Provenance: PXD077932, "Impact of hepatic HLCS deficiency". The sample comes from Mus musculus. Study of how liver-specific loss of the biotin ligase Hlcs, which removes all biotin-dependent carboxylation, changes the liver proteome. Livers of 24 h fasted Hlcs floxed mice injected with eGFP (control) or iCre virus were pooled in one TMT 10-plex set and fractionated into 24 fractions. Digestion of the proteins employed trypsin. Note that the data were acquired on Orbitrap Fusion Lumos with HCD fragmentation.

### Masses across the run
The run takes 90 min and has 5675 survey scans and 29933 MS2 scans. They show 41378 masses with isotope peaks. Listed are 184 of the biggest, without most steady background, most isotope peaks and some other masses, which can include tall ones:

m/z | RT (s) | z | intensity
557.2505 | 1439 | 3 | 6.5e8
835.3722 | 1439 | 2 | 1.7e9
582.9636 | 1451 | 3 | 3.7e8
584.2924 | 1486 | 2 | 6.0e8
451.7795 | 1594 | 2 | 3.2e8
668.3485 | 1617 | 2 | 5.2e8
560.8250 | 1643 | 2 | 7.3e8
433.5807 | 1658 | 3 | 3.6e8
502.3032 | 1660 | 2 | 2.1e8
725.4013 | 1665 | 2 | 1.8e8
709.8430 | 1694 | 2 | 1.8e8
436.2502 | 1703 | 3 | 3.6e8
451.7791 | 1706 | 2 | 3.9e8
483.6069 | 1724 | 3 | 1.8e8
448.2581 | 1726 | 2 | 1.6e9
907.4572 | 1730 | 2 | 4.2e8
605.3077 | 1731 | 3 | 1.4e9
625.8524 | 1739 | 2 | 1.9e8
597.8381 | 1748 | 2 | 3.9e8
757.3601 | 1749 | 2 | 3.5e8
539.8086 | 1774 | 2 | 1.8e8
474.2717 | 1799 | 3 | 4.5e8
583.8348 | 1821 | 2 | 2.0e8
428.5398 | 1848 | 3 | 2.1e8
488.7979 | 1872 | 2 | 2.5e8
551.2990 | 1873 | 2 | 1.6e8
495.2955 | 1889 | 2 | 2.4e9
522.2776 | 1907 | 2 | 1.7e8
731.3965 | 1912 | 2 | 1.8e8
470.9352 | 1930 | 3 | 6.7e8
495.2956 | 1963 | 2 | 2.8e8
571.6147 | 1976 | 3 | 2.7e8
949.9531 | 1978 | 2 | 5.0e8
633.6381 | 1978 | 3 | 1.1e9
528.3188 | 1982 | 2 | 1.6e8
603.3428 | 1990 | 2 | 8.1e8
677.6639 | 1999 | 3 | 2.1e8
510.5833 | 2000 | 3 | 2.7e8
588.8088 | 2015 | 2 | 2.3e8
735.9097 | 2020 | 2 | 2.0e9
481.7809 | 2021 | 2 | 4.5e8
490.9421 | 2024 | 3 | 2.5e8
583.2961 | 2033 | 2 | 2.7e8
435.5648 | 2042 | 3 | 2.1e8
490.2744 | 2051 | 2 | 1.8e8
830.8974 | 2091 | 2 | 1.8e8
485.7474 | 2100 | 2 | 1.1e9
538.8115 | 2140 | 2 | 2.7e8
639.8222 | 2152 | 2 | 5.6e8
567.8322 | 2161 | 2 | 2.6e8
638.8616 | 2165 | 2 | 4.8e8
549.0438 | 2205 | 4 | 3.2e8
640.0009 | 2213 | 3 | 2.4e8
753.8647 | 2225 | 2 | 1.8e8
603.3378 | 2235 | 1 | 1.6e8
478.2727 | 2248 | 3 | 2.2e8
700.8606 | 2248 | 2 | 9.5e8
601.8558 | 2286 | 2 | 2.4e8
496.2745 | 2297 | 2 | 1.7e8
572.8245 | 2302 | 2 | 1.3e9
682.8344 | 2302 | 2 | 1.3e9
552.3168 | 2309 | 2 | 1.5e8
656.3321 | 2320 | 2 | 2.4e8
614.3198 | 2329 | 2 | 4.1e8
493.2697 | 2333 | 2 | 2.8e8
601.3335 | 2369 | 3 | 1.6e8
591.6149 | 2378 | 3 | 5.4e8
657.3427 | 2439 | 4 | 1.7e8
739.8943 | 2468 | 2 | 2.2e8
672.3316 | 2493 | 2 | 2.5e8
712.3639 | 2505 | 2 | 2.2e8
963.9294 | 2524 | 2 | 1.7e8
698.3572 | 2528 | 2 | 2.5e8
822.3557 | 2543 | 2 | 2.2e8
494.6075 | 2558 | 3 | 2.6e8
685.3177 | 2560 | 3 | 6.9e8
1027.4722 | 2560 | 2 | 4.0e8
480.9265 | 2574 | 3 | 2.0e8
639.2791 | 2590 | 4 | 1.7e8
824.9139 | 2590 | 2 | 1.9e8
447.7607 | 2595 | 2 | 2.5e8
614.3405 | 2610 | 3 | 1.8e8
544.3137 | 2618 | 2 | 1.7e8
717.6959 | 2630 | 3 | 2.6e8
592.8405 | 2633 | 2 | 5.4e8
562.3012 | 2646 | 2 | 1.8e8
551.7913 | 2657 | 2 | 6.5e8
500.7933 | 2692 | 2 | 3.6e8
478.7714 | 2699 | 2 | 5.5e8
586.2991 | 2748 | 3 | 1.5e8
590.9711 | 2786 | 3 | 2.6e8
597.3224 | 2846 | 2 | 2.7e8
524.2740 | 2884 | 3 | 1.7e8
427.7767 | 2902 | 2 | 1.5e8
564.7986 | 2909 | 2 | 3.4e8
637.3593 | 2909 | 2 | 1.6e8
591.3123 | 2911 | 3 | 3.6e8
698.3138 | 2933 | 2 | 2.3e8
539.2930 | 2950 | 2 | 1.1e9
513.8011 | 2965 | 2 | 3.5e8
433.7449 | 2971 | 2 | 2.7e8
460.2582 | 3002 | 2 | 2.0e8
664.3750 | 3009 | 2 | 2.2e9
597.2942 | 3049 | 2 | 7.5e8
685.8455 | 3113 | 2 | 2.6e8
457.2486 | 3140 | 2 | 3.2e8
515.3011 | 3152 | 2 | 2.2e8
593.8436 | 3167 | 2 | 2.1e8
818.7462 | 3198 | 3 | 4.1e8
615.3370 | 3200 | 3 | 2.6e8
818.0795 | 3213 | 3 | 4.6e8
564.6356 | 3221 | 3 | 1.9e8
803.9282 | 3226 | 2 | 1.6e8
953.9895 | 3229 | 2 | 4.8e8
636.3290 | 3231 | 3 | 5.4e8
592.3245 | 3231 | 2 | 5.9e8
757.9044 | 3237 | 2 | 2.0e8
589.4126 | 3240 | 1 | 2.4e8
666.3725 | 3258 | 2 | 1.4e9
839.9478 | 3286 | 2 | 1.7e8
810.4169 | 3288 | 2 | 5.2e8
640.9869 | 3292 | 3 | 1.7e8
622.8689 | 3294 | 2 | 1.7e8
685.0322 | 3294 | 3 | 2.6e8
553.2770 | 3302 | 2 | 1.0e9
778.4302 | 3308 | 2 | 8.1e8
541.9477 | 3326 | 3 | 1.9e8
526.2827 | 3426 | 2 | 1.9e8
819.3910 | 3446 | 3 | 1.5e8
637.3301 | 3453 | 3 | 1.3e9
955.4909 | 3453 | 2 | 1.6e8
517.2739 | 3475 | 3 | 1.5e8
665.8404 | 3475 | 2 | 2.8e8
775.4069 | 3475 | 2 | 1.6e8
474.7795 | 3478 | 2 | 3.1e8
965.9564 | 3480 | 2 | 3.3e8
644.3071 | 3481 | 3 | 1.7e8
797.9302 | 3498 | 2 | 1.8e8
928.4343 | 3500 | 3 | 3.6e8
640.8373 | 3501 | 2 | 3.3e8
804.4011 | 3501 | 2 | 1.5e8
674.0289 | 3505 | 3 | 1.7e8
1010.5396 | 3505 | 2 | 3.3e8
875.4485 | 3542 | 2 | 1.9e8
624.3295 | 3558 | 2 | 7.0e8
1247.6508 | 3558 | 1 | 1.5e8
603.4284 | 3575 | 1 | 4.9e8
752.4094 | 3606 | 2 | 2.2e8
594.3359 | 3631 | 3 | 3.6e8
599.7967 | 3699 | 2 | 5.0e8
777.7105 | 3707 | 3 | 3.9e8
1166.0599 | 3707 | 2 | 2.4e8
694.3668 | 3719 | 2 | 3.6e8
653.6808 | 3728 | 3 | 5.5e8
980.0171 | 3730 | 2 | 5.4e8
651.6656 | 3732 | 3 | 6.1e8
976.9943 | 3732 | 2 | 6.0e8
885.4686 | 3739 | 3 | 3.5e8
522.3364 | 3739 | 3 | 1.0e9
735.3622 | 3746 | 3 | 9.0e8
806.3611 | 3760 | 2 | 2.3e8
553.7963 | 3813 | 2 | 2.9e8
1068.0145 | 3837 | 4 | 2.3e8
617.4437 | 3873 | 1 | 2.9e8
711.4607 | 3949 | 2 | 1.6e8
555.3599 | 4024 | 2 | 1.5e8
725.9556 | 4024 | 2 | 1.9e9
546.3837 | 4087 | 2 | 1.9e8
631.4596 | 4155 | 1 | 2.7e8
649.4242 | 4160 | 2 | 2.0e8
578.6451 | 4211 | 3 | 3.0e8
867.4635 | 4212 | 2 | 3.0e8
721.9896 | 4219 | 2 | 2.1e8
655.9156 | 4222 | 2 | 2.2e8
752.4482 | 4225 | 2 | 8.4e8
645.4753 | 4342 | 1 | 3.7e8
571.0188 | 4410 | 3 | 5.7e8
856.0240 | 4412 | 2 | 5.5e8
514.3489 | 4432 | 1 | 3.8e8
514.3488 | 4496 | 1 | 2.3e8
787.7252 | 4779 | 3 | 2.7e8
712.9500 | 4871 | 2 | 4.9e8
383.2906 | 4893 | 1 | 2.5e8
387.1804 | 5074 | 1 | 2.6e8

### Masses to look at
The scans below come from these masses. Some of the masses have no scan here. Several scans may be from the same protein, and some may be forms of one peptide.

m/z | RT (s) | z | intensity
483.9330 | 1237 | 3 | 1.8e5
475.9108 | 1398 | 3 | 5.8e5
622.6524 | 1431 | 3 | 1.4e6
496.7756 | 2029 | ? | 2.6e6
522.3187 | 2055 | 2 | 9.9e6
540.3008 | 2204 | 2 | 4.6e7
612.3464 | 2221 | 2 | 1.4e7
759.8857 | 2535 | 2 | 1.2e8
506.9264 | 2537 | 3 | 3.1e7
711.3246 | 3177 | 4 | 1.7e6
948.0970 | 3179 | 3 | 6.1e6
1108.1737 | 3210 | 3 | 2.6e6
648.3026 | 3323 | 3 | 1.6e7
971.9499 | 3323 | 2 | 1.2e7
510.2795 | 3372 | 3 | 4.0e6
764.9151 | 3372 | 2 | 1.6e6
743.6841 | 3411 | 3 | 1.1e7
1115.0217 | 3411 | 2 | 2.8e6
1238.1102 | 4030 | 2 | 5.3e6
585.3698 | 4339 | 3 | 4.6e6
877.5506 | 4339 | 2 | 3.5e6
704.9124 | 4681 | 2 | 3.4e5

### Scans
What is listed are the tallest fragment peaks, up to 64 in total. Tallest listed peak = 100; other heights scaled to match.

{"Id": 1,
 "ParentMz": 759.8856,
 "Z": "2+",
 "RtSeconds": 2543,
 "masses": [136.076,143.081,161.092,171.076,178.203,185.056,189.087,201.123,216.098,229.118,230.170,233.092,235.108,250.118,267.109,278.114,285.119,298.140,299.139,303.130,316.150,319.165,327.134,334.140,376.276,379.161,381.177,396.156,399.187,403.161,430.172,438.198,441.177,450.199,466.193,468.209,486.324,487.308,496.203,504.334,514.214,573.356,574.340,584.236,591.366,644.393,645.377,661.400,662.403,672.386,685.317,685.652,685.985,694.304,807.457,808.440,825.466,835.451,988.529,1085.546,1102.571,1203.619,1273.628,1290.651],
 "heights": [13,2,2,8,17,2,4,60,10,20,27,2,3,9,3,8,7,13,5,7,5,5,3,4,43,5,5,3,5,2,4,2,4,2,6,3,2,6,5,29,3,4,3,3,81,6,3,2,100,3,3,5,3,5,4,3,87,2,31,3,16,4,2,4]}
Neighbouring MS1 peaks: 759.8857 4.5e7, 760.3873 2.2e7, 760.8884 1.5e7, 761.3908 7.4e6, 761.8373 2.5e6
Candidates:
#1 DISTNYYASQK(+229.16) (99%)
From: Endoplasmin (Hsp90b1, P08113)
Assigned peaks:
immonium Y: 136.076
int. ST-CO: 161.092
int. ST-H2O: 171.076
int. ST: 189.087
a2: 201.123
int. TN: 216.098
b2: 229.118
tag ion: 230.170
int. YA: 235.108
int. NY-CO: 250.118
int. NY: 278.114
int. STN-H2O: 285.119
b3-H2O: 298.140
int. YY-CO: 299.139
int. STN: 303.130
b3: 316.150
int. YY: 327.134
y1: 376.276
int. TNY: 379.161
b4-H2O: 399.187
int. NYY: 441.177
int. YASQ: 450.199
int. STNY: 466.193
y2-H2O: 486.324
y2-NH3: 487.308
y2: 504.334
b5-NH3: 514.214
y3-H2O: 573.356
y3-NH3: 574.340
y3: 591.366
y4-H2O: 644.393
y4-NH3: 645.377
y4: 662.403
b6: 694.304
y5-H2O: 807.457
y5-NH3: 808.440
y5: 825.466
y6: 988.529
y7-NH3: 1085.546
y7: 1102.571
y8: 1203.619
y9-NH3: 1273.628
y9: 1290.651

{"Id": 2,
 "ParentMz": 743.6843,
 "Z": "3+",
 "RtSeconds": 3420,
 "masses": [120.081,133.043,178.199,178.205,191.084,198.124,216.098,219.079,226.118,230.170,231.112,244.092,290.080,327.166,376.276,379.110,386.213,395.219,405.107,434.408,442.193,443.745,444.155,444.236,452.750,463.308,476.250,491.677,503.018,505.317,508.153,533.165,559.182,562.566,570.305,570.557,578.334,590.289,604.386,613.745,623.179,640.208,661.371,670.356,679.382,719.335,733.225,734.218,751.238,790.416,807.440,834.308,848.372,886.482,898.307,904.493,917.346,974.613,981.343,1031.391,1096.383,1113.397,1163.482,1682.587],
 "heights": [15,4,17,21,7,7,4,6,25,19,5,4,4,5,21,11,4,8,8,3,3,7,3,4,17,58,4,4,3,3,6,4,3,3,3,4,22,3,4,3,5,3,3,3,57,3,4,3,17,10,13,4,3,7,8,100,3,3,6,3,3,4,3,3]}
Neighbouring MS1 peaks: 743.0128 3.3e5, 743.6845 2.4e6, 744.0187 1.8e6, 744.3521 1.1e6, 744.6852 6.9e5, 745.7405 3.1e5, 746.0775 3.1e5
Candidates:
#1 M(+15.99)AC(+57.02)EDQFTNLVPQTDSK(+229.16) (99%)
From: Aldehyde oxidase 3 (Aox3, G3X982)
Assigned peaks:
immonium F: 120.081
immonium C(cam): 133.043
a2: 191.084
int. PQ-CO: 198.124
int. TN: 216.098
b2: 219.079
int. PQ: 226.118
tag ion: 230.170
int. DQ: 244.092
int. C(+57.02)E: 290.080
int. PQT: 327.166
y1: 376.276
b3: 379.110
y5-H2O^2: 395.219
int. C(+57.02)ED: 405.107
int. PQTD: 442.193
y6-H2O^2: 443.745
b4-CH4SO: 444.155
y6-NH3^2: 444.236
y6^2: 452.750
y2: 463.308
int. FTNL: 476.250
b4: 508.153
int. C(+57.02)EDQ: 533.165
b5-CH4SO: 559.182
y3: 578.334
b5: 623.179
y4-H2O: 661.371
y4: 679.382
b6-H2O: 733.225
b6-NH3: 734.218
b6: 751.238
y5-NH3: 790.416
y5: 807.440
b7-CH4SO: 834.308
y6-H2O: 886.482
b7: 898.307
y6: 904.493
b8-H2O: 981.343
b9: 1113.397

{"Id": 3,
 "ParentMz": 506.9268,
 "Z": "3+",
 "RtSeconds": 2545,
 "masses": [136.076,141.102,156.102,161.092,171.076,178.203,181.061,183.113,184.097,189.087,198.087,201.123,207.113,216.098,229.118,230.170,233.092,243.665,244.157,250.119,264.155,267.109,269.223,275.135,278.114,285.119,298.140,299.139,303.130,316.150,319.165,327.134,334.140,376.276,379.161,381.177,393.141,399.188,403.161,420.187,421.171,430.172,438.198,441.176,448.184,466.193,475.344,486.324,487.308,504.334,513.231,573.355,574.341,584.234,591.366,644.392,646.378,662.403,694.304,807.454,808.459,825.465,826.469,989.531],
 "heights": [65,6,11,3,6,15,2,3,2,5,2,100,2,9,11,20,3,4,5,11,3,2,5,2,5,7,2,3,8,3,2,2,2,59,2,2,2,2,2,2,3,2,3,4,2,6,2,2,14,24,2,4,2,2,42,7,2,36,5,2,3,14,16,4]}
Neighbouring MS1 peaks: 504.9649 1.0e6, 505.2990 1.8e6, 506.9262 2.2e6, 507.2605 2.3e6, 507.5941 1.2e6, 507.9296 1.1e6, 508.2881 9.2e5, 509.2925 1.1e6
The same neutral mass as scan 1, at another charge and at about the same time. The peaks in common include that scan's b2, b3, b6, y1, y2, y3, y4 and y5.
Candidates:
#1 DISTNYYASQK(+229.16) (99%)
From: Endoplasmin (Hsp90b1, P08113)
Assigned peaks:
immonium Y: 136.076
int. ST-CO: 161.092
int. ST-H2O: 171.076
int. ST: 189.087
int. TN-H2O: 198.087
a2: 201.123
int. TN: 216.098
b2: 229.118
tag ion: 230.170
y2-NH3^2: 244.157
int. NY-CO: 250.119
int. NY: 278.114
int. STN-H2O: 285.119
b3-H2O: 298.140
int. YY-CO: 299.139
int. STN: 303.130
b3: 316.150
int. YY: 327.134
y1: 376.276
int. TNY: 379.161
b4-H2O: 399.188
int. NYY: 441.176
int. STNY: 466.193
y2-H2O: 486.324
y2-NH3: 487.308
y2: 504.334
b5-H2O: 513.231
y3-H2O: 573.355
y3-NH3: 574.341
y3: 591.366
y4-H2O: 644.392
y4: 662.403
b6: 694.304
y5-H2O: 807.454
y5: 825.465

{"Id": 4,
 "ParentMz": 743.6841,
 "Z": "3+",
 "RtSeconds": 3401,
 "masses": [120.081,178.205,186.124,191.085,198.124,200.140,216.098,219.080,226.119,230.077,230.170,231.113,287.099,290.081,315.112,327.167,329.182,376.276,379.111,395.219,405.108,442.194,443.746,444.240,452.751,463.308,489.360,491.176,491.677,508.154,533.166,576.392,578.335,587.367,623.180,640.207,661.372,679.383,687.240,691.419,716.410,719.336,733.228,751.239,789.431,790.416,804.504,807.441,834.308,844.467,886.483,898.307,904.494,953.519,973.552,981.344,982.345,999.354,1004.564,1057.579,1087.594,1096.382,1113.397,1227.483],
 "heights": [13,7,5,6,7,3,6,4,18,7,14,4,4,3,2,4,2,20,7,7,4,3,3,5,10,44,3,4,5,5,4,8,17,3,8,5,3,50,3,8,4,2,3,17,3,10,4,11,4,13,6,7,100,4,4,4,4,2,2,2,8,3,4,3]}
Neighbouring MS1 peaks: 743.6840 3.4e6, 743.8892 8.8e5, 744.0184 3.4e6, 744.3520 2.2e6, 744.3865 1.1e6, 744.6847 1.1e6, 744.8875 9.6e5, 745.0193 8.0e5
Same precursor as scan 2 and at about the same time. Recurring here: scan 2's b9, y1, y2, y3, y4, y5, y6 and y6^2.
Candidates:
#1 M(+15.99)AC(+57.02)EDQFTNLVPQTDSK(+229.16) (99%)
From: Aldehyde oxidase 3 (Aox3, G3X982)
Assigned peaks:
immonium F: 120.081
a2: 191.085
int. PQ-CO: 198.124
int. TN: 216.098
b2: 219.080
int. PQ: 226.119
tag ion: 230.170
int. C(+57.02)E: 290.081
b3-CH4SO: 315.112
int. PQT: 327.167
int. TNL: 329.182
y1: 376.276
b3: 379.111
y5-H2O^2: 395.219
int. C(+57.02)ED: 405.108
int. PQTD: 442.194
y6-H2O^2: 443.746
y6-NH3^2: 444.240
y6^2: 452.751
y2: 463.308
b4: 508.154
int. C(+57.02)EDQ: 533.166
y3: 578.335
b5: 623.180
y4-H2O: 661.372
y4: 679.383
b6-CH4SO: 687.240
b6-H2O: 733.228
b6: 751.239
y5-H2O: 789.431
y5-NH3: 790.416
y5: 807.441
b7-CH4SO: 834.308
y6-H2O: 886.483
b7: 898.307
y6: 904.494
b8-H2O: 981.344
b8-H2O+i: 982.345
b8: 999.354
b9: 1113.397

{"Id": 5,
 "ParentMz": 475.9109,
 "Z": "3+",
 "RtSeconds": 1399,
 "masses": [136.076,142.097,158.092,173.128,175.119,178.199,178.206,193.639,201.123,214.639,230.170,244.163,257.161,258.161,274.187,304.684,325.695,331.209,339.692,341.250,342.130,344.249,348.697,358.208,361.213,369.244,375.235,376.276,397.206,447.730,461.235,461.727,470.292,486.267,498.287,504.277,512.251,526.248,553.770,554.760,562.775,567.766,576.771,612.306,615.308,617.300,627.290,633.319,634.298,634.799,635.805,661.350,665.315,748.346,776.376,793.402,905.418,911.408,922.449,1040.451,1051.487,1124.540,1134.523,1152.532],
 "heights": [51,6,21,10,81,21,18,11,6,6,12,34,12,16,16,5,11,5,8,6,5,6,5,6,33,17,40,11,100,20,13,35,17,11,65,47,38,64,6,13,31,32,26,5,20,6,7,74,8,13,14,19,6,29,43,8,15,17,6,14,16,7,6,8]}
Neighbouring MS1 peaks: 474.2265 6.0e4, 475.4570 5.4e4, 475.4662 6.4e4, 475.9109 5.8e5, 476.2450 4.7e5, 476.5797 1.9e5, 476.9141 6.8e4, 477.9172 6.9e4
Candidates:
#1 (+229.16)-REYDEETVR (99%)
From: NAD kinase 2, mitochondrial (Nadk2, Q8C5H8)
Assigned peaks:
immonium Y: 136.076
y1-NH3: 158.092
int. TV-CO: 173.128
y1: 175.119
b1^2: 193.639
int. TV: 201.123
tag ion: 230.170
y2-NH3: 257.161
b2^2: 258.161
y2: 274.187
b3^2: 339.692
y3-NH3: 358.208
y3: 375.235
b4^2: 397.206
b5^2: 461.727
y4-H2O: 486.267
b2-NH3: 498.287
y4: 504.277
b6^2: 526.248
b7-H2O^2: 567.766
b7^2: 576.771
y5-H2O: 615.308
b8-H2O^2: 617.300
y5: 633.319
b3-NH3: 661.350
y6: 748.346
b4-NH3: 776.376
b4: 793.402
b5-NH3: 905.418
y7: 911.408
b5: 922.449
y8: 1040.451
b6: 1051.487
a7: 1124.540
b7-H2O: 1134.523
b7: 1152.532

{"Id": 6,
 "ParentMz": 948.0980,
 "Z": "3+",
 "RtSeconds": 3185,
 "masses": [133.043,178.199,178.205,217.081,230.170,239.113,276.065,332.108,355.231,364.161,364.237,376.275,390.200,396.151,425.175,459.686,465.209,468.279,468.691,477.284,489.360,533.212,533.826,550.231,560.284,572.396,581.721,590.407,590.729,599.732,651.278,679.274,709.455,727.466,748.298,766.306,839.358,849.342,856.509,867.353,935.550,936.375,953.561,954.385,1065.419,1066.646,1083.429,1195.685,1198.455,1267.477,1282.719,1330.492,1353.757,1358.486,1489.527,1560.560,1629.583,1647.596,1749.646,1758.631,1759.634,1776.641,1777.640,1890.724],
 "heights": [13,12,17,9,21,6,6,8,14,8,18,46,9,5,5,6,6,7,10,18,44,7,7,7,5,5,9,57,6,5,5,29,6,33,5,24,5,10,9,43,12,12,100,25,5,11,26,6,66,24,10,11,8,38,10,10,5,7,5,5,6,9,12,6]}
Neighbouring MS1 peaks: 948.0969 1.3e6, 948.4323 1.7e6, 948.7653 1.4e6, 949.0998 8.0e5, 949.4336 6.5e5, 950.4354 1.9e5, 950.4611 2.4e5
Candidates:
#1 (+229.16)-C(+57.02)C(+57.02)ESTSEDC(+57.02)MASELPEHTIK(+229.16) (99%)
From: Vitamin D-binding protein (Gc, P21614)
Assigned peaks:
immonium C(cam): 133.043
int. ES: 217.081
tag ion: 230.170
int. HT: 239.113
int. DC(+57.02): 276.065
int. SED: 332.108
y4-H2O^2: 355.231
int. PEH: 364.161
y4^2: 364.237
y1: 376.275
b1: 390.200
int. PEHT: 465.209
y6-H2O^2: 468.279
y6^2: 477.284
y2: 489.360
y7^2: 533.826
b2: 550.231
y3-H2O: 572.396
y3: 590.407
a3: 651.278
b3: 679.274
y4-H2O: 709.455
y4: 727.466
b4-H2O: 748.298
b4: 766.306
a5: 839.358
b5-H2O: 849.342
y5: 856.509
b5: 867.353
y6-H2O: 935.550
b6-H2O: 936.375
y6: 953.561
b6: 954.385
b7-H2O: 1065.419
y7: 1066.646
b7: 1083.429
y8: 1195.685
b8: 1198.455
y9: 1282.719
a9: 1330.492
y10: 1353.757
b9: 1358.486
b10: 1489.527
b11: 1560.560
b12-H2O: 1629.583
b12: 1647.596
b13-H2O: 1758.631
b13-H2O+i: 1759.634
b13: 1776.641
b13+i: 1777.640

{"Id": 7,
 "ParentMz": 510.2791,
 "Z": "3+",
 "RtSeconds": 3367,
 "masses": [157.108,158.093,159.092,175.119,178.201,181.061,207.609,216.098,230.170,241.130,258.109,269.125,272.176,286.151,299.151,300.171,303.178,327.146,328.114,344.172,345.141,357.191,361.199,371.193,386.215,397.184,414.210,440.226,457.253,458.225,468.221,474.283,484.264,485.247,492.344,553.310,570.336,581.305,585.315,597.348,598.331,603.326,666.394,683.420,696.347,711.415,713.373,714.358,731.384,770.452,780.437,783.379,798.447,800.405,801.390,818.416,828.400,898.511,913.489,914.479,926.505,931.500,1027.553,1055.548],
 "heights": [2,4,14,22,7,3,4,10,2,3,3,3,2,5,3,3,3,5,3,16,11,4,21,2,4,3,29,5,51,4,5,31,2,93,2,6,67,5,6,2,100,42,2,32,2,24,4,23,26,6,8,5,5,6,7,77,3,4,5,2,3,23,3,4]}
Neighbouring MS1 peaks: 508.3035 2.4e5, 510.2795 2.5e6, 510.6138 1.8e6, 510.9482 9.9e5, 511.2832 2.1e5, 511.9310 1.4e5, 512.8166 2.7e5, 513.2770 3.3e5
Candidates:
#1 REQALLSQELWR (99%)
From: Hydroxyproline dehydrogenase (Prodh2, Q8VCZ9)
Assigned peaks:
y1-H2O: 157.108
y1-NH3: 158.093
immonium W: 159.092
y1: 175.119
b3^2: 207.609
int. SQ: 216.098
int. EQ: 258.109
b2-NH3: 269.125
int. LW-CO: 272.176
b2: 286.151
int. LW: 300.171
y2-NH3: 344.172
int. SQE: 345.141
y5-H2O^2: 357.191
y2: 361.199
int. QEL: 371.193
a3: 386.215
b3-NH3: 397.184
b3: 414.210
y3-NH3: 457.253
int. LSQE: 458.225
b4-NH3: 468.221
y3: 474.283
b4: 485.247
a5: 570.336
b5-NH3: 581.305
y4-H2O: 585.315
b5: 598.331
y4: 603.326
a6: 683.420
b6: 711.415
y5-H2O: 713.373
y5-NH3: 714.358
y5: 731.384
a7: 770.452
b7-H2O: 780.437
b7: 798.447
y6-H2O: 800.405
y6-NH3: 801.390
y6: 818.416
a8: 898.511
y7-H2O: 913.489
y7-NH3: 914.479
b8: 926.505
y7: 931.500
y8-NH3: 1027.553
b9: 1055.548

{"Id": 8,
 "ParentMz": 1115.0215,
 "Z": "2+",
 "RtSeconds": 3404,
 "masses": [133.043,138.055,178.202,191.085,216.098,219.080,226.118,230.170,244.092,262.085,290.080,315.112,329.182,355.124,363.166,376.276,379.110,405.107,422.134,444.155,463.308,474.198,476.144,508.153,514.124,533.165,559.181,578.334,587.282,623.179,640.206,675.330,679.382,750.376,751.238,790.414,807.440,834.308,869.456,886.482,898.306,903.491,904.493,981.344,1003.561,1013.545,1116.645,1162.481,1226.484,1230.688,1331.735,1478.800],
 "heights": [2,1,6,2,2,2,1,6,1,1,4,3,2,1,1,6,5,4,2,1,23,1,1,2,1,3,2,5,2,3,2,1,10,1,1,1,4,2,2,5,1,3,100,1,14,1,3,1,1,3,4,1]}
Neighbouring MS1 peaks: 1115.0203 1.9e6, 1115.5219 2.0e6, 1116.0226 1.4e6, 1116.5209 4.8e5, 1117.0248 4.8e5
The same neutral mass as scan 4, in a different charge state and at about the same time. The peaks in common include that scan's b6, b7, y1, y2, y3, y4, y5 and y6.
Candidates:
#1 M(+15.99)AC(+57.02)EDQFTNLVPQTDSK(+229.16) (99%)
From: Aldehyde oxidase 3 (Aox3, G3X982)
Assigned peaks:
immonium C(cam): 133.043
a2: 191.085
int. TN: 216.098
b2: 219.080
int. PQ: 226.118
tag ion: 230.170
int. DQ: 244.092
int. C(+57.02)E-CO: 262.085
int. C(+57.02)E: 290.080
b3-CH4SO: 315.112
int. TNL: 329.182
int. FTN: 363.166
y1: 376.276
b3: 379.110
int. C(+57.02)ED: 405.107
b4-CH4SO: 444.155
y2: 463.308
int. AC(+57.02)ED: 476.144
b4: 508.153
int. C(+57.02)EDQ: 533.165
b5-CH4SO: 559.181
y3: 578.334
b5: 623.179
y4: 679.382
b6: 751.238
y5-NH3: 790.414
y5: 807.440
b7-CH4SO: 834.308
y6-H2O: 886.482
b7: 898.306
y6: 904.493
b8-H2O: 981.344
y7: 1003.561
y8: 1116.645
b10-CH4SO: 1162.481
b10: 1226.484
y9: 1230.688
y10: 1331.735
y11: 1478.800

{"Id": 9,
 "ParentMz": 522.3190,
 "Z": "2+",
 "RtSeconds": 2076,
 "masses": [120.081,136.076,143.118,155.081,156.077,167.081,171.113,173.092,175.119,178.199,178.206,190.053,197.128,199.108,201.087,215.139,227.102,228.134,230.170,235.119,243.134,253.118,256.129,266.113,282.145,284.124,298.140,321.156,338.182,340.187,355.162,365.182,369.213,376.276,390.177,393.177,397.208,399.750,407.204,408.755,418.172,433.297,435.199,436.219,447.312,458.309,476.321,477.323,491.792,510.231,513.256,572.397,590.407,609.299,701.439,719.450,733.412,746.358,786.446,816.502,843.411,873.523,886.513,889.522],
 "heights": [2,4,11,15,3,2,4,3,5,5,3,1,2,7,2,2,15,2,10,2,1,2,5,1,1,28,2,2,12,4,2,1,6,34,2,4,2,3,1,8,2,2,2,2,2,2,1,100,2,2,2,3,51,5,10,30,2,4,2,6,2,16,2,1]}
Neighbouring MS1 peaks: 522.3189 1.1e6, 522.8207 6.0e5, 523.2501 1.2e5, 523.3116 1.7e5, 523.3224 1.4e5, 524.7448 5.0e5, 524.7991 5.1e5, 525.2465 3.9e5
Candidates:
#1 AVGPEITK(+229.16) (99%)
From: Serine/threonine-protein phosphatase 2A 65 kDa regulatory subunit A alpha isoform (Ppp2r1a, Q76MZ3)
Assigned peaks:
a2: 143.118
int. GP: 155.081
b2: 171.113
int. IT-H2O: 197.128
int. PE-CO: 199.108
int. IT: 215.139
int. PE: 227.102
b3: 228.134
tag ion: 230.170
int. EI: 243.134
int. GPE-H2O: 266.113
int. GPE: 284.124
int. PEI: 340.187
y1: 376.276
int. GPEI: 397.208
y5-H2O^2: 399.750
y5^2: 408.755
b5-H2O: 436.219
y2: 477.323
y3-H2O: 572.397
y3: 590.407
y4-H2O: 701.439
y4: 719.450
y5: 816.502
y6: 873.523

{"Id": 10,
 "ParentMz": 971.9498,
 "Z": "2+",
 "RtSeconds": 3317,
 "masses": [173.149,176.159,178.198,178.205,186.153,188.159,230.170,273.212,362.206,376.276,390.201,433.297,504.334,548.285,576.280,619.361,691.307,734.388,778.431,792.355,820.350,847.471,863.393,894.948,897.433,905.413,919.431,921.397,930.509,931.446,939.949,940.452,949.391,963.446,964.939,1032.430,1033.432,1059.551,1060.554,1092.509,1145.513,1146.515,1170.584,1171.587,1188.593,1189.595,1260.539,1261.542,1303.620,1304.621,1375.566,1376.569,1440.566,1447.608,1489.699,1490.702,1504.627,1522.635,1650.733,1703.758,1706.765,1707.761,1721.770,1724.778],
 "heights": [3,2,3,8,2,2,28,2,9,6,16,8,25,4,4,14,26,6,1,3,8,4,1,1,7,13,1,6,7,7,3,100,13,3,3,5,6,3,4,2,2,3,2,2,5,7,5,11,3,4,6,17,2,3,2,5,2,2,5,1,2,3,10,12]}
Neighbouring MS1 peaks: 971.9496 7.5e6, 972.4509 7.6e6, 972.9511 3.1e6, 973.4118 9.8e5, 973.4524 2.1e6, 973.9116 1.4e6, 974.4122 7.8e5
Candidates:
#1 (+229.16)-C(+57.02)WDEEM(+15.99)LDDAGK(+229.16) (99%)
From: Aldehyde oxidase 3 (Aox3, G3X982)
Assigned peaks:
tag ion: 230.170
a1: 362.206
y1: 376.276
b1: 390.201
y2: 433.297
y3: 504.334
a2: 548.285
b2: 576.280
y4: 619.361
b3: 691.307
y5: 734.388
a4: 792.355
b4: 820.350
y6: 847.471
a5: 921.397
y7-CH4SO: 930.509
precursor-CH4SO^2: 939.949
b5: 949.391
b6-CH4SO: 1032.430
b6-CH4SO+i: 1033.432
y8-CH4SO: 1059.551
b7-CH4SO: 1145.513
y9-CH4SO: 1188.593
b8-CH4SO: 1260.539
y10-CH4SO: 1303.620
b9-CH4SO: 1375.566
y11-CH4SO: 1489.699

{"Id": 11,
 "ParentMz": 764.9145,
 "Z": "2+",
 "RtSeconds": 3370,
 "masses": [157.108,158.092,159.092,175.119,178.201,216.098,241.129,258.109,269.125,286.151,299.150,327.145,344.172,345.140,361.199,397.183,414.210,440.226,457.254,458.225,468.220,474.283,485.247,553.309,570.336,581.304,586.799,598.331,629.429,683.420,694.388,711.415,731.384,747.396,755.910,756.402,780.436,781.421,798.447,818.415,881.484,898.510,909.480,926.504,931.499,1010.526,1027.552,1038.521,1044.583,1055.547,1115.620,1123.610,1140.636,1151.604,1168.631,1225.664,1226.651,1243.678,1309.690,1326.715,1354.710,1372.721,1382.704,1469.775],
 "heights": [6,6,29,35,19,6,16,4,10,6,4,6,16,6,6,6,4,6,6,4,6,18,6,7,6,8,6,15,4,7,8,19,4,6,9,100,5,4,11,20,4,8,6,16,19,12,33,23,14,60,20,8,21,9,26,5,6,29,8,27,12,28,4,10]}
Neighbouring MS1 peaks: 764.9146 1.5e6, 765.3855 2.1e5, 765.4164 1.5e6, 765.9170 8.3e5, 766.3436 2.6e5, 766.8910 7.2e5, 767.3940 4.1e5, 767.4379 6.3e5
Same neutral mass as scan 7, at another charge and at about the same time. Shared peaks include that scan's b8, b9, y1, y2, y3, y5, y6 and y7.
Candidates:
#1 REQALLSQELWR (99%)
From: Hydroxyproline dehydrogenase (Prodh2, Q8VCZ9)
Assigned peaks:
y1-H2O: 157.108
y1-NH3: 158.092
immonium W: 159.092
y1: 175.119
int. SQ: 216.098
int. EQ: 258.109
b2-NH3: 269.125
b2: 286.151
y2-NH3: 344.172
int. SQE: 345.140
y2: 361.199
b3-NH3: 397.183
b3: 414.210
y3-NH3: 457.254
int. LSQE: 458.225
b4-NH3: 468.220
y3: 474.283
b4: 485.247
a5: 570.336
b5-NH3: 581.304
b5: 598.331
a6: 683.420
b6-NH3: 694.388
b6: 711.415
y5: 731.384
precursor-H2O^2: 755.910
precursor-NH3^2: 756.402
b7-H2O: 780.436
b7-NH3: 781.421
b7: 798.447
y6: 818.415
a8: 898.510
b8-NH3: 909.480
b8: 926.504
y7: 931.499
y8-NH3: 1027.552
b9-NH3: 1038.521
y8: 1044.583
b9: 1055.547
y9: 1115.620
a10: 1140.636
b10-NH3: 1151.604
b10: 1168.631
y10-H2O: 1225.664
y10-NH3: 1226.651
y10: 1243.678
a11: 1326.715
b11: 1354.710
y11: 1372.721

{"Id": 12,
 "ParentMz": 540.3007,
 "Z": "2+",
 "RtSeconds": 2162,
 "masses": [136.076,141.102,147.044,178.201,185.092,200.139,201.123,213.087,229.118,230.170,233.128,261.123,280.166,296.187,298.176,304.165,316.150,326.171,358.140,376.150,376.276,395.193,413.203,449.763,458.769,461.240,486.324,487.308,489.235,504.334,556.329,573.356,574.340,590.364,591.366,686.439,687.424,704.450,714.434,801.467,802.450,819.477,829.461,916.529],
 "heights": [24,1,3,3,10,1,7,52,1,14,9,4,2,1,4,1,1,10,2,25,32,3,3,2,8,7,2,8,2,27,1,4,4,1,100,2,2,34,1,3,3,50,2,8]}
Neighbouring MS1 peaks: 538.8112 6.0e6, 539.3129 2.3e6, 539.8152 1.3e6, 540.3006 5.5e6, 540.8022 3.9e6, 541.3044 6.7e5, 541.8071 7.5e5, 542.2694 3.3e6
Candidates:
#1 YPDISQK(+229.16) (99%)
From: Aldehyde oxidase 3 (Aox3, G3X982)
Assigned peaks:
immonium Y: 136.076
int. PD-CO: 185.092
int. IS: 201.123
int. PD: 213.087
int. DI: 229.118
tag ion: 230.170
a2: 233.128
b2: 261.123
int. DIS: 316.150
int. PDI: 326.171
b3-H2O: 358.140
b3: 376.150
y1: 376.276
int. PDIS: 413.203
y6-H2O^2: 449.763
y6^2: 458.769
a4: 461.240
y2-H2O: 486.324
y2-NH3: 487.308
b4: 489.235
y2: 504.334
y3-H2O: 573.356
y3-NH3: 574.340
y3: 591.366
y4-H2O: 686.439
y4-NH3: 687.424
y4: 704.450
y5-H2O: 801.467
y5-NH3: 802.450
y5: 819.477
y6: 916.529

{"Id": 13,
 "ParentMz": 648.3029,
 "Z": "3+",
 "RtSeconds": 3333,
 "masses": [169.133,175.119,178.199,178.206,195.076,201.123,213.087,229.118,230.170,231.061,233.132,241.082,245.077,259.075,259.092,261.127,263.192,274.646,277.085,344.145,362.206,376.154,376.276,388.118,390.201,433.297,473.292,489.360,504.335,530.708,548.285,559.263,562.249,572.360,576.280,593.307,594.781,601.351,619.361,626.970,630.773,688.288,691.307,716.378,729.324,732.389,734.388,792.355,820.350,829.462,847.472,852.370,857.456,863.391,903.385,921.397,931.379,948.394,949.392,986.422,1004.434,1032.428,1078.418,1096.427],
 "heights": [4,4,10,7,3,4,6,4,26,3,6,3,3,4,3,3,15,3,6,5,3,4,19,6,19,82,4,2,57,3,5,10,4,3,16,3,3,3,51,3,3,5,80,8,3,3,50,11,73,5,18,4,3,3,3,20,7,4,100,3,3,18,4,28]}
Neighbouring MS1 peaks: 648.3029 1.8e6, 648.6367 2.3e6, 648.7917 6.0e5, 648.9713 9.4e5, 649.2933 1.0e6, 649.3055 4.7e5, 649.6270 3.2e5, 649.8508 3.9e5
The same neutral mass as scan 10, at another charge and at about the same time. Shared peaks include scan 10's b4, b5, y1, y2, y3, y4, y5 and y6.
Candidates:
#1 (+229.16)-C(+57.02)WDEEM(+15.99)LDDAGK(+229.16) (99%)
From: Aldehyde oxidase 3 (Aox3, G3X982)
Assigned peaks:
int. LD-CO: 201.123
int. LD: 229.118
tag ion: 230.170
int. DD: 231.061
int. M(+15.99)L-CO: 233.132
int. EE-H2O: 241.082
int. DE: 245.077
int. EM(+15.99)-H2O: 259.075
int. EE: 259.092
int. M(+15.99)L: 261.127
int. EM(+15.99): 277.085
int. LDD: 344.145
a1: 362.206
int. M(+15.99)LD: 376.154
y1: 376.276
b1: 390.201
y2: 433.297
y3: 504.335
a2: 548.285
b2: 576.280
y4-H2O: 601.351
y4: 619.361
precursor-CH4SO^3: 626.970
b3: 691.307
y5-H2O: 716.378
y5: 734.388
a4: 792.355
b4: 820.350
y6-H2O: 829.462
y6: 847.472
a5: 921.397
b5-H2O: 931.379
b5: 949.392
b6-CH4SO: 1032.428
b6-H2O: 1078.418
b6: 1096.427

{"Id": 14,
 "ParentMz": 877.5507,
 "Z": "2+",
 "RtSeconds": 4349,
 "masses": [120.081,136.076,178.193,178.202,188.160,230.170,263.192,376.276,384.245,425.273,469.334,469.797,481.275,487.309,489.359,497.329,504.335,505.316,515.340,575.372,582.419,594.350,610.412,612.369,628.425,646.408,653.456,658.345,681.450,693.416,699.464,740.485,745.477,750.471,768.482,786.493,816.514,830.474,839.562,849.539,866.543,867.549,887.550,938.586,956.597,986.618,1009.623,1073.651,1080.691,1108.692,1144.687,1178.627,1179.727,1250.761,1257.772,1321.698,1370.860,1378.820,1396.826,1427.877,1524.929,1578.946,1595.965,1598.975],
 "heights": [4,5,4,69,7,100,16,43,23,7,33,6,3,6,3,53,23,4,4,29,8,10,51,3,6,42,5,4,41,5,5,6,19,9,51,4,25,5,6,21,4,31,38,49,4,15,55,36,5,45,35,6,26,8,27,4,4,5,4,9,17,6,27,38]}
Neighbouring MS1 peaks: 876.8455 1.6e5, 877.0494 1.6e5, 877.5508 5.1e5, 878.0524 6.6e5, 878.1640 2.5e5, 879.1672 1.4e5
Candidates:
#1 (+229.16)-PGLLASVAAVAAQK(+229.16) (99%)
From: Aldehyde oxidase 3 (Aox3, G3X982)
Assigned peaks:
tag ion: 230.170
y1: 376.276
b2: 384.245
a3: 469.334
y2-NH3: 487.309
b3: 497.329
y2: 504.335
y3: 575.372
a4: 582.419
b4: 610.412
y4: 646.408
a5: 653.456
b5: 681.450
a6: 740.485
y5: 745.477
b6-H2O: 750.471
b6: 768.482
y6: 816.514
b7-H2O: 849.539
b7: 867.549
y7: 887.550
b8: 938.586
y8: 986.618
b9: 1009.623
y9: 1073.651
a10: 1080.691
b10: 1108.692
y10: 1144.687
b11: 1179.727
b12: 1250.761
y11: 1257.772
y12: 1370.860
b13: 1378.820
y13: 1427.877

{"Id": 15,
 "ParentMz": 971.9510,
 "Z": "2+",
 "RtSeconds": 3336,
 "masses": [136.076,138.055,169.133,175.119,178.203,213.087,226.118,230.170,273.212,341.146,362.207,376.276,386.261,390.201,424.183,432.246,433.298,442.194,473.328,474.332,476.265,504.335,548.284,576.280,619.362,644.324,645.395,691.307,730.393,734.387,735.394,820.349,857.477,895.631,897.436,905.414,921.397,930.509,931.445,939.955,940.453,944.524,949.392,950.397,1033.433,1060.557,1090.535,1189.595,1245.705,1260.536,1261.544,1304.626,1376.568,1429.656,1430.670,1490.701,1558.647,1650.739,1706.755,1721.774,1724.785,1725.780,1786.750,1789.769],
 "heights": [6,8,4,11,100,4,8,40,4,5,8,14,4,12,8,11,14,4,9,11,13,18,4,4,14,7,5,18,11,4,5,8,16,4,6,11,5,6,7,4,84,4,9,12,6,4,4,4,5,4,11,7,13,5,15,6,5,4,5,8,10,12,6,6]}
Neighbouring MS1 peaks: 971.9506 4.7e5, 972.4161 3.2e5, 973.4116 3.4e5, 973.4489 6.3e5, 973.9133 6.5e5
Same neutral mass as scan 13, at another charge and at about the same time. Shared peaks include that scan's b3, b4, b5, y1, y2, y3, y4 and y5.
Candidates:
#1 (+229.16)-C(+57.02)WDEEM(+15.99)LDDAGK(+229.16) (99%)
From: Aldehyde oxidase 3 (Aox3, G3X982)
Assigned peaks:
tag ion: 230.170
a1: 362.207
y1: 376.276
b1: 390.201
y2: 433.298
y3: 504.335
a2: 548.284
b2: 576.280
y4: 619.362
b3: 691.307
y5: 734.387
b4: 820.349
a5: 921.397
y7-CH4SO: 930.509
precursor-CH4SO^2: 939.955
b5: 949.392
b8-CH4SO: 1260.536

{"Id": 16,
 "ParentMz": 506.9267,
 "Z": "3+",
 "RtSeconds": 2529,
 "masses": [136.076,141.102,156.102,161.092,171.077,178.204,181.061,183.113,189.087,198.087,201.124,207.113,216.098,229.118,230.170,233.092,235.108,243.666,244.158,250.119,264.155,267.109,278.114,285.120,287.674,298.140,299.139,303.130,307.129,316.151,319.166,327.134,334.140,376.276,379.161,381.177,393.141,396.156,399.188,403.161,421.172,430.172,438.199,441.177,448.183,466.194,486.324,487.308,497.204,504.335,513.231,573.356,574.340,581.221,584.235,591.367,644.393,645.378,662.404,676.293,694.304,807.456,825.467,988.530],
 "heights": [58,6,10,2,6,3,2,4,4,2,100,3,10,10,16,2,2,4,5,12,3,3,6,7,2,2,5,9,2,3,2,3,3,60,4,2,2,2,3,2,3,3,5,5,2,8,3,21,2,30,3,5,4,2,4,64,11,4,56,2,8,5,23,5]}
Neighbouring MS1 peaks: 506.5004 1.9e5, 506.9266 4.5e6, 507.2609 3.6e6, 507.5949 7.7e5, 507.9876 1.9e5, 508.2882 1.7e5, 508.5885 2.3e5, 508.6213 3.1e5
Same precursor as scan 3 and at about the same time. Recurring here: scan 3's b2, b3, b6, y1, y2, y3, y4 and y5.
Candidates:
#1 DISTNYYASQK(+229.16) (99%)
From: Endoplasmin (Hsp90b1, P08113)
Assigned peaks:
immonium Y: 136.076
int. ST-CO: 161.092
int. ST-H2O: 171.077
int. ST: 189.087
int. TN-H2O: 198.087
a2: 201.124
int. YA-CO: 207.113
int. TN: 216.098
b2: 229.118
tag ion: 230.170
int. YA: 235.108
y2-NH3^2: 244.158
int. NY-CO: 250.119
int. NY: 278.114
int. STN-H2O: 285.120
y3-NH3^2: 287.674
b3-H2O: 298.140
int. YY-CO: 299.139
int. STN: 303.130
b3: 316.151
int. YY: 327.134
y1: 376.276
int. TNY: 379.161
b4-H2O: 399.188
int. NYY: 441.177
int. STNY: 466.194
y2-H2O: 486.324
y2-NH3: 487.308
y2: 504.335
b5-H2O: 513.231
y3-H2O: 573.356
y3-NH3: 574.340
y3: 591.367
y4-H2O: 644.393
y4-NH3: 645.378
y4: 662.404
b6-H2O: 676.293
b6: 694.304
y5-H2O: 807.456
y5: 825.467
y6: 988.530

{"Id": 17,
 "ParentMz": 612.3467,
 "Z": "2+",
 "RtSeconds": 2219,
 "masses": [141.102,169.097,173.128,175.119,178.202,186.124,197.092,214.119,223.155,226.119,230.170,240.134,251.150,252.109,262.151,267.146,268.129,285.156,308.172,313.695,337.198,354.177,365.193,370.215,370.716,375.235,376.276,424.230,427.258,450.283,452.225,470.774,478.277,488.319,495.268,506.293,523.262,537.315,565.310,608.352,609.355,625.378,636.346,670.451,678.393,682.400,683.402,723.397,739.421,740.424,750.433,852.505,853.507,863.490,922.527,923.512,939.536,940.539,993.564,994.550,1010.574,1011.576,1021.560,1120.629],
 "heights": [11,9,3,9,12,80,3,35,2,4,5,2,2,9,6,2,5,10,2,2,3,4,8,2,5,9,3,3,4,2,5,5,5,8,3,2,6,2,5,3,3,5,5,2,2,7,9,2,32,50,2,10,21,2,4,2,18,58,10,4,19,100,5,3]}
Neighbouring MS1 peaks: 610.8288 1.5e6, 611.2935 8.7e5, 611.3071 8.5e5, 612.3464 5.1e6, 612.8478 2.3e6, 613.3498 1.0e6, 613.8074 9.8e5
Candidates:
#1 NVASLGGHIISR (99%)
From: Aldehyde oxidase 3 (Aox3, G3X982)
Assigned peaks:
y1: 175.119
a2: 186.124
b2-NH3: 197.092
b2: 214.119
int. HI-CO: 223.155
int. HI: 251.150
int. GGH: 252.109
y2: 262.151
b3-H2O: 267.146
b3-NH3: 268.129
b3: 285.156
int. GHI: 308.172
b4-H2O: 354.177
int. LGGH: 365.193
y7^2: 370.215
y3: 375.235
y4: 488.319
y5-NH3: 608.352
y5: 625.378
y6: 682.400
y7: 739.421
y8: 852.505
y9: 939.536
y10: 1010.574

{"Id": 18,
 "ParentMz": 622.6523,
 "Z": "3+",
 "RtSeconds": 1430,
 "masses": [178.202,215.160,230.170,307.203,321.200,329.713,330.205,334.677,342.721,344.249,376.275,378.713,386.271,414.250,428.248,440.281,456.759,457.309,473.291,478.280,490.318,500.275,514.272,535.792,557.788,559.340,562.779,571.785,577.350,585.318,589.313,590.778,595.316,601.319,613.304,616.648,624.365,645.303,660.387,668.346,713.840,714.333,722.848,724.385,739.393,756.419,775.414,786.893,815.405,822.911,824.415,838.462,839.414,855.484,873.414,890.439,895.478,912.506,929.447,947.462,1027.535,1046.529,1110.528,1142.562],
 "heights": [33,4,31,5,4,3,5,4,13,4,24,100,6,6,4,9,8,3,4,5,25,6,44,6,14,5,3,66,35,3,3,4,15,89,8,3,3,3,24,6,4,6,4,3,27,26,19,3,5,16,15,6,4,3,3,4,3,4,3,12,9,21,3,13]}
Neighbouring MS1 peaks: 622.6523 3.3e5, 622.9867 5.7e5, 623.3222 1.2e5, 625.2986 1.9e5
Candidates:
#1 (+229.16)-RAPSDVGDDM(+15.99)SNK(+229.16) (99%)
From: Syndecan-4 (Sdc4, O35988)
Assigned peaks:
tag ion: 230.170
b4^2: 321.200
y1: 376.275
b5^2: 378.713
b1: 386.271
b6^2: 428.248
b2-NH3: 440.281
b7^2: 456.759
b2: 457.309
y2-NH3: 473.291
y2: 490.318
b8^2: 514.272
y3-H2O: 559.340
b9-H2O^2: 562.779
b9^2: 571.785
y3: 577.350
precursor-CH4SO^3: 601.319
precursor-H2O^3: 616.648
b4-NH3: 624.365
b10^2: 645.303
y4-CH4SO: 660.387
y4: 724.385
b5-NH3: 739.393
b5: 756.419
y5-CH4SO: 775.414
b6-NH3: 838.462
y5: 839.414
b6: 855.484
y6-CH4SO: 890.439
b7-NH3: 895.478
b7: 912.506
y7-CH4SO: 947.462
b8: 1027.535
y8-CH4SO: 1046.529
y8: 1110.528
b9: 1142.562

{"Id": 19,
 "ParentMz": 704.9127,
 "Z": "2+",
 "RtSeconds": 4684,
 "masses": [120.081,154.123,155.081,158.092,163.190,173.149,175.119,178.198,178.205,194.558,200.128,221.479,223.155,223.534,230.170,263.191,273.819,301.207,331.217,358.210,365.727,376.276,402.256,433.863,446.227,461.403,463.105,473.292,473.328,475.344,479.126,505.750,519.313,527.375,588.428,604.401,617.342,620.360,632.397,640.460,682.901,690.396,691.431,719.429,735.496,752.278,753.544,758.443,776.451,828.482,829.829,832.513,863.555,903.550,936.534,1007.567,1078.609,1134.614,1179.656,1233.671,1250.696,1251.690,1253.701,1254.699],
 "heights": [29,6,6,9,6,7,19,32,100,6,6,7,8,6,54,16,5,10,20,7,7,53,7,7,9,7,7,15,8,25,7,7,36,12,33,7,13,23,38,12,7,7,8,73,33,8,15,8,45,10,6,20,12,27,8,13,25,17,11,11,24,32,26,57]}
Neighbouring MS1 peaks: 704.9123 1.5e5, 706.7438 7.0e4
Candidates:
#1 (+229.16)-TAAFVLAMLSR (99%)
From: ATP-dependent RNA helicase DDX19A (Ddx19a, Q61655) (or a close relative)
Assigned peaks:
immonium F: 120.081
y1-NH3: 158.092
y1: 175.119
tag ion: 230.170
b1: 331.217
y3-NH3: 358.210
b2: 402.256
b3: 473.292
b4: 620.360
y6: 690.396
a5: 691.431
b5: 719.429
b6: 832.513
b7: 903.550
y8: 936.534
y9: 1007.567
y10: 1078.609

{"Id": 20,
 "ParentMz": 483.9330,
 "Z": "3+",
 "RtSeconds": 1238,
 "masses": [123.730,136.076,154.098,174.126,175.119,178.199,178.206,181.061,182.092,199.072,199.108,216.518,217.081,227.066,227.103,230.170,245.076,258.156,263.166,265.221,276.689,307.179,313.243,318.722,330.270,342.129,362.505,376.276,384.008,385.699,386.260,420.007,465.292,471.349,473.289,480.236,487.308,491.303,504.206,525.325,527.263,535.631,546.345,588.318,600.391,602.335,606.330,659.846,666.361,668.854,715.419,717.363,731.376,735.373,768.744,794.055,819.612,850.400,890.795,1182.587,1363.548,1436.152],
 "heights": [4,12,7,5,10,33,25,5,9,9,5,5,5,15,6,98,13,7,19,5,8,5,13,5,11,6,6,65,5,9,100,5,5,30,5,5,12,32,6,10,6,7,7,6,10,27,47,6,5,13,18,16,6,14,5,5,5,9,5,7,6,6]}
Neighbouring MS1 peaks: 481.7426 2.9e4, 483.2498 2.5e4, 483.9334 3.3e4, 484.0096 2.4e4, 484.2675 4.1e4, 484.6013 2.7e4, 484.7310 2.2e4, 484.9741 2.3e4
Candidates:
#1 IK(+229.16)EDEDDK(+229.16) (99%)
From: Endoplasmin (Hsp90b1, P08113)
Assigned peaks:
tag ion: 230.170
y1: 376.276
b2: 471.349
y2-H2O: 473.289
y2: 491.303
y3-H2O: 588.318
b3: 600.391
int. K(+229.16)ED: 602.335
y3: 606.330
y7-H2O^2: 659.846
y7^2: 668.854
b4: 715.419
y4-H2O: 717.363
int. K(+229.16)EDE: 731.376
y4: 735.373
y5: 850.400

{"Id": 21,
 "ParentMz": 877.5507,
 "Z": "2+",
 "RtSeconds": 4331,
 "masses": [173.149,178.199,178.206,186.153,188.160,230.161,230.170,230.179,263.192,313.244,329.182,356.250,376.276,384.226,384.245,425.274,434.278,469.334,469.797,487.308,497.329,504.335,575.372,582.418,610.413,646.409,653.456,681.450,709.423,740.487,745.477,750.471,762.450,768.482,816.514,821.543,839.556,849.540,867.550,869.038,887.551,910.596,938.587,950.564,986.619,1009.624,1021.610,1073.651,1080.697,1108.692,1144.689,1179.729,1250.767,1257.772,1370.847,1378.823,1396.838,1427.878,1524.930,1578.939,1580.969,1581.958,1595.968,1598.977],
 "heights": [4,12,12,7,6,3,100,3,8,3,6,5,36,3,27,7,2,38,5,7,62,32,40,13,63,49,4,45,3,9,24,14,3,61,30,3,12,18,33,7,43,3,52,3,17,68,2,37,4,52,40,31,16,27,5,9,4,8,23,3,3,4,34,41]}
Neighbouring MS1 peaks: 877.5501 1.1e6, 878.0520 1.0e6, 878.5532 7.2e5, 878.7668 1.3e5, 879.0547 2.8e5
The same precursor as scan 14 and at about the same time. The peaks in common include that scan's y6, y7, y8, y9, y10, y11, y12 and y13.
Candidates:
#1 (+229.16)-PGLLASVAAVAAQK(+229.16) (99%)
From: Aldehyde oxidase 3 (Aox3, G3X982)
Assigned peaks:
tag ion: 230.170
int. ASVA: 329.182
a2: 356.250
y1: 376.276
b2: 384.245
a3: 469.334
y2-NH3: 487.308
b3: 497.329
y2: 504.335
y3: 575.372
a4: 582.418
b4: 610.413
y4: 646.409
a5: 653.456
b5: 681.450
a6: 740.487
y5: 745.477
b6-H2O: 750.471
b6: 768.482
y6: 816.514
a7: 839.556
b7-H2O: 849.540
b7: 867.550
precursor-NH3^2: 869.038
y7: 887.551
a8: 910.596
b8: 938.587
y8: 986.619
b9: 1009.624
y9: 1073.651
a10: 1080.697
b10: 1108.692
y10: 1144.689
b11: 1179.729
b12: 1250.767
y11: 1257.772
y12: 1370.847
b13: 1378.823
y13: 1427.878

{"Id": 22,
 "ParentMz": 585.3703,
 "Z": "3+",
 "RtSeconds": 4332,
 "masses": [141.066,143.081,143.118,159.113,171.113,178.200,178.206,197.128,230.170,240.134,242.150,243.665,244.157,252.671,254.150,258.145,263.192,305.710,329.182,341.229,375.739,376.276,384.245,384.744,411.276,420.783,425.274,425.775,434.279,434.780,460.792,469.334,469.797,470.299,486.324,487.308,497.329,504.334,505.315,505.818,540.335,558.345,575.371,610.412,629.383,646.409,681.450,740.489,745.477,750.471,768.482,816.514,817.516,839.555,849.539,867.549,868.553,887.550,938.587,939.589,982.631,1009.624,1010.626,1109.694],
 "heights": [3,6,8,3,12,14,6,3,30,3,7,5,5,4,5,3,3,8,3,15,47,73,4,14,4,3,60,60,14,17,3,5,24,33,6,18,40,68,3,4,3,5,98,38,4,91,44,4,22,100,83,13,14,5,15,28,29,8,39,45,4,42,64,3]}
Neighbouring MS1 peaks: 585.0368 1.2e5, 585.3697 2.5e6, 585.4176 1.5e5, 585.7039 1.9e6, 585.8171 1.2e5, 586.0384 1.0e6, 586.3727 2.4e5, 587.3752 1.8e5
The same neutral mass as scan 14, in a different charge state and at about the same time. Recurring here: that scan's b9, y1, y2, y3, y4, y5, y6 and y7.
Candidates:
#1 (+229.16)-PGLLASVAAVAAQK(+229.16) (99%)
From: Aldehyde oxidase 3 (Aox3, G3X982)
Assigned peaks:
int. AA: 143.081
int. GL-CO: 143.118
int. GL: 171.113
tag ion: 230.170
int. ASV-H2O: 240.134
int. VAA: 242.150
y2-NH3^2: 244.157
y2^2: 252.671
int. ASV: 258.145
int. ASVA: 329.182
y1: 376.276
b2: 384.245
a3: 469.334
y2-H2O: 486.324
y2-NH3: 487.308
b3: 497.329
y2: 504.334
y3-NH3: 558.345
y3: 575.371
b4: 610.412
y4: 646.409
b5: 681.450
a6: 740.489
y5: 745.477
b6-H2O: 750.471
b6: 768.482
y6: 816.514
a7: 839.555
b7-H2O: 849.539
b7: 867.549
b7+i: 868.553
y7: 887.550
b8: 938.587
b8+i: 939.589
b9: 1009.624

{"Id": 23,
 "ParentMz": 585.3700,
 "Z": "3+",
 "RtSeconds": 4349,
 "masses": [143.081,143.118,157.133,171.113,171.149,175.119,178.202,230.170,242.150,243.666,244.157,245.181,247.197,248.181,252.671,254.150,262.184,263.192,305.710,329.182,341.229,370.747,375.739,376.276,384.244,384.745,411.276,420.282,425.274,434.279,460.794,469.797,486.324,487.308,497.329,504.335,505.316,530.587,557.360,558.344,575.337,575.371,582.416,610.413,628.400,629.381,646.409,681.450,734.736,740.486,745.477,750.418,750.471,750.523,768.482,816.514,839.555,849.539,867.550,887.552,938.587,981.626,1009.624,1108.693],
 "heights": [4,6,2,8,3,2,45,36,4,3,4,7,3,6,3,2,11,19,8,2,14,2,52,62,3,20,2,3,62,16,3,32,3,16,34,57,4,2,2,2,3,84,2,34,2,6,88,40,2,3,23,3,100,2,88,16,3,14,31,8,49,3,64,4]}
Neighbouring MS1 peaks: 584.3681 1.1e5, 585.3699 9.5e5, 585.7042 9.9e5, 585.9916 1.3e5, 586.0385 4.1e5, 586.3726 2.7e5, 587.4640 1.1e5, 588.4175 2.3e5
Same precursor as scan 22 and at about the same time. The peaks in common include that scan's y1, y2, y2^2, y3, y4, y5, y6 and y7.
Candidates:
#1 (+229.16)-PGLLASVAAVAAQK(+229.16) (99%)
From: Aldehyde oxidase 3 (Aox3, G3X982)
Assigned peaks:
int. AA: 143.081
int. GL-CO: 143.118
int. GL: 171.113
tag ion: 230.170
int. VAA: 242.150
y2-NH3^2: 244.157
y2^2: 252.671
int. ASVA: 329.182
y1: 376.276
b2: 384.244
y2-H2O: 486.324
y2-NH3: 487.308
b3: 497.329
y2: 504.335
y3-H2O: 557.360
y3-NH3: 558.344
y3: 575.371
a4: 582.416
b4: 610.413
y4-H2O: 628.400
y4: 646.409
b5: 681.450
a6: 740.486
y5: 745.477
b6-H2O: 750.471
b6: 768.482
y6: 816.514
a7: 839.555
b7-H2O: 849.539
b7: 867.550
y7: 887.552
b8: 938.587
a9: 981.626
b9: 1009.624
b10: 1108.693

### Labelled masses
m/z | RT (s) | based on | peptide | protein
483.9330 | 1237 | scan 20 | IK(+229.16)EDEDDK(+229.16) | Hsp90b1
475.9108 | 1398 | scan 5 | (+229.16)-REYDEETVR | Nadk2
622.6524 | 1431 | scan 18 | (+229.16)-RAPSDVGDDM(+15.99)SNK(+229.16) | Sdc4
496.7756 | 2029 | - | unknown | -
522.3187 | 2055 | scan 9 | AVGPEITK(+229.16) | Ppp2r1a
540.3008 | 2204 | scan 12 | YPDISQK(+229.16) | Aox3
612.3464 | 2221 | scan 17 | NVASLGGHIISR | Aox3
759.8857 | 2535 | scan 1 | DISTNYYASQK(+229.16) | Hsp90b1
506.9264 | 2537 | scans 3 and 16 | DISTNYYASQK(+229.16) | Hsp90b1
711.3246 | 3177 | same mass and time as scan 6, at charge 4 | (+229.16)-C(+57.02)C(+57.02)ESTSEDC(+57.02)MASELPEHTIK(+229.16) | Gc
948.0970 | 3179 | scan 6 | (+229.16)-C(+57.02)C(+57.02)ESTSEDC(+57.02)MASELPEHTIK(+229.16) | Gc
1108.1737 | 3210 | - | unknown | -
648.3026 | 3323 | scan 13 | (+229.16)-C(+57.02)WDEEM(+15.99)LDDAGK(+229.16) | Aox3
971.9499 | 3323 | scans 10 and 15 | (+229.16)-C(+57.02)WDEEM(+15.99)LDDAGK(+229.16) | Aox3
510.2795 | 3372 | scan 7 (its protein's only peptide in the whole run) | REQALLSQELWR | Prodh2 (rests on one peptide)
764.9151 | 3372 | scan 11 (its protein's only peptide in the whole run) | REQALLSQELWR | Prodh2 (rests on one peptide)
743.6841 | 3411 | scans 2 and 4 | M(+15.99)AC(+57.02)EDQFTNLVPQTDSK(+229.16) | Aox3
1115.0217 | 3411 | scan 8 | M(+15.99)AC(+57.02)EDQFTNLVPQTDSK(+229.16) | Aox3
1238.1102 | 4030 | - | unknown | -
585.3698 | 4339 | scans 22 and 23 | (+229.16)-PGLLASVAAVAAQK(+229.16) | Aox3
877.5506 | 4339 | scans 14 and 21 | (+229.16)-PGLLASVAAVAAQK(+229.16) | Aox3
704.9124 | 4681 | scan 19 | (+229.16)-TAAFVLAMLSR | Ddx19a (or a close relative)

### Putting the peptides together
- Scans 1, 3, 16 and 20: 2 peptides of Endoplasmin (Hsp90b1, P08113). These scans cover residues 672-682 and 701-708 of its 802 residues.
- Scans 2, 4, 8, 10, 12, 13, 14, 15, 17, 21, 22 and 23: 5 peptides of Aldehyde oxidase 3 (Aox3, G3X982). These scans cover residues 351-362, 484-495, 542-548, 810-823 and 1309-1325 of its 1335 residues.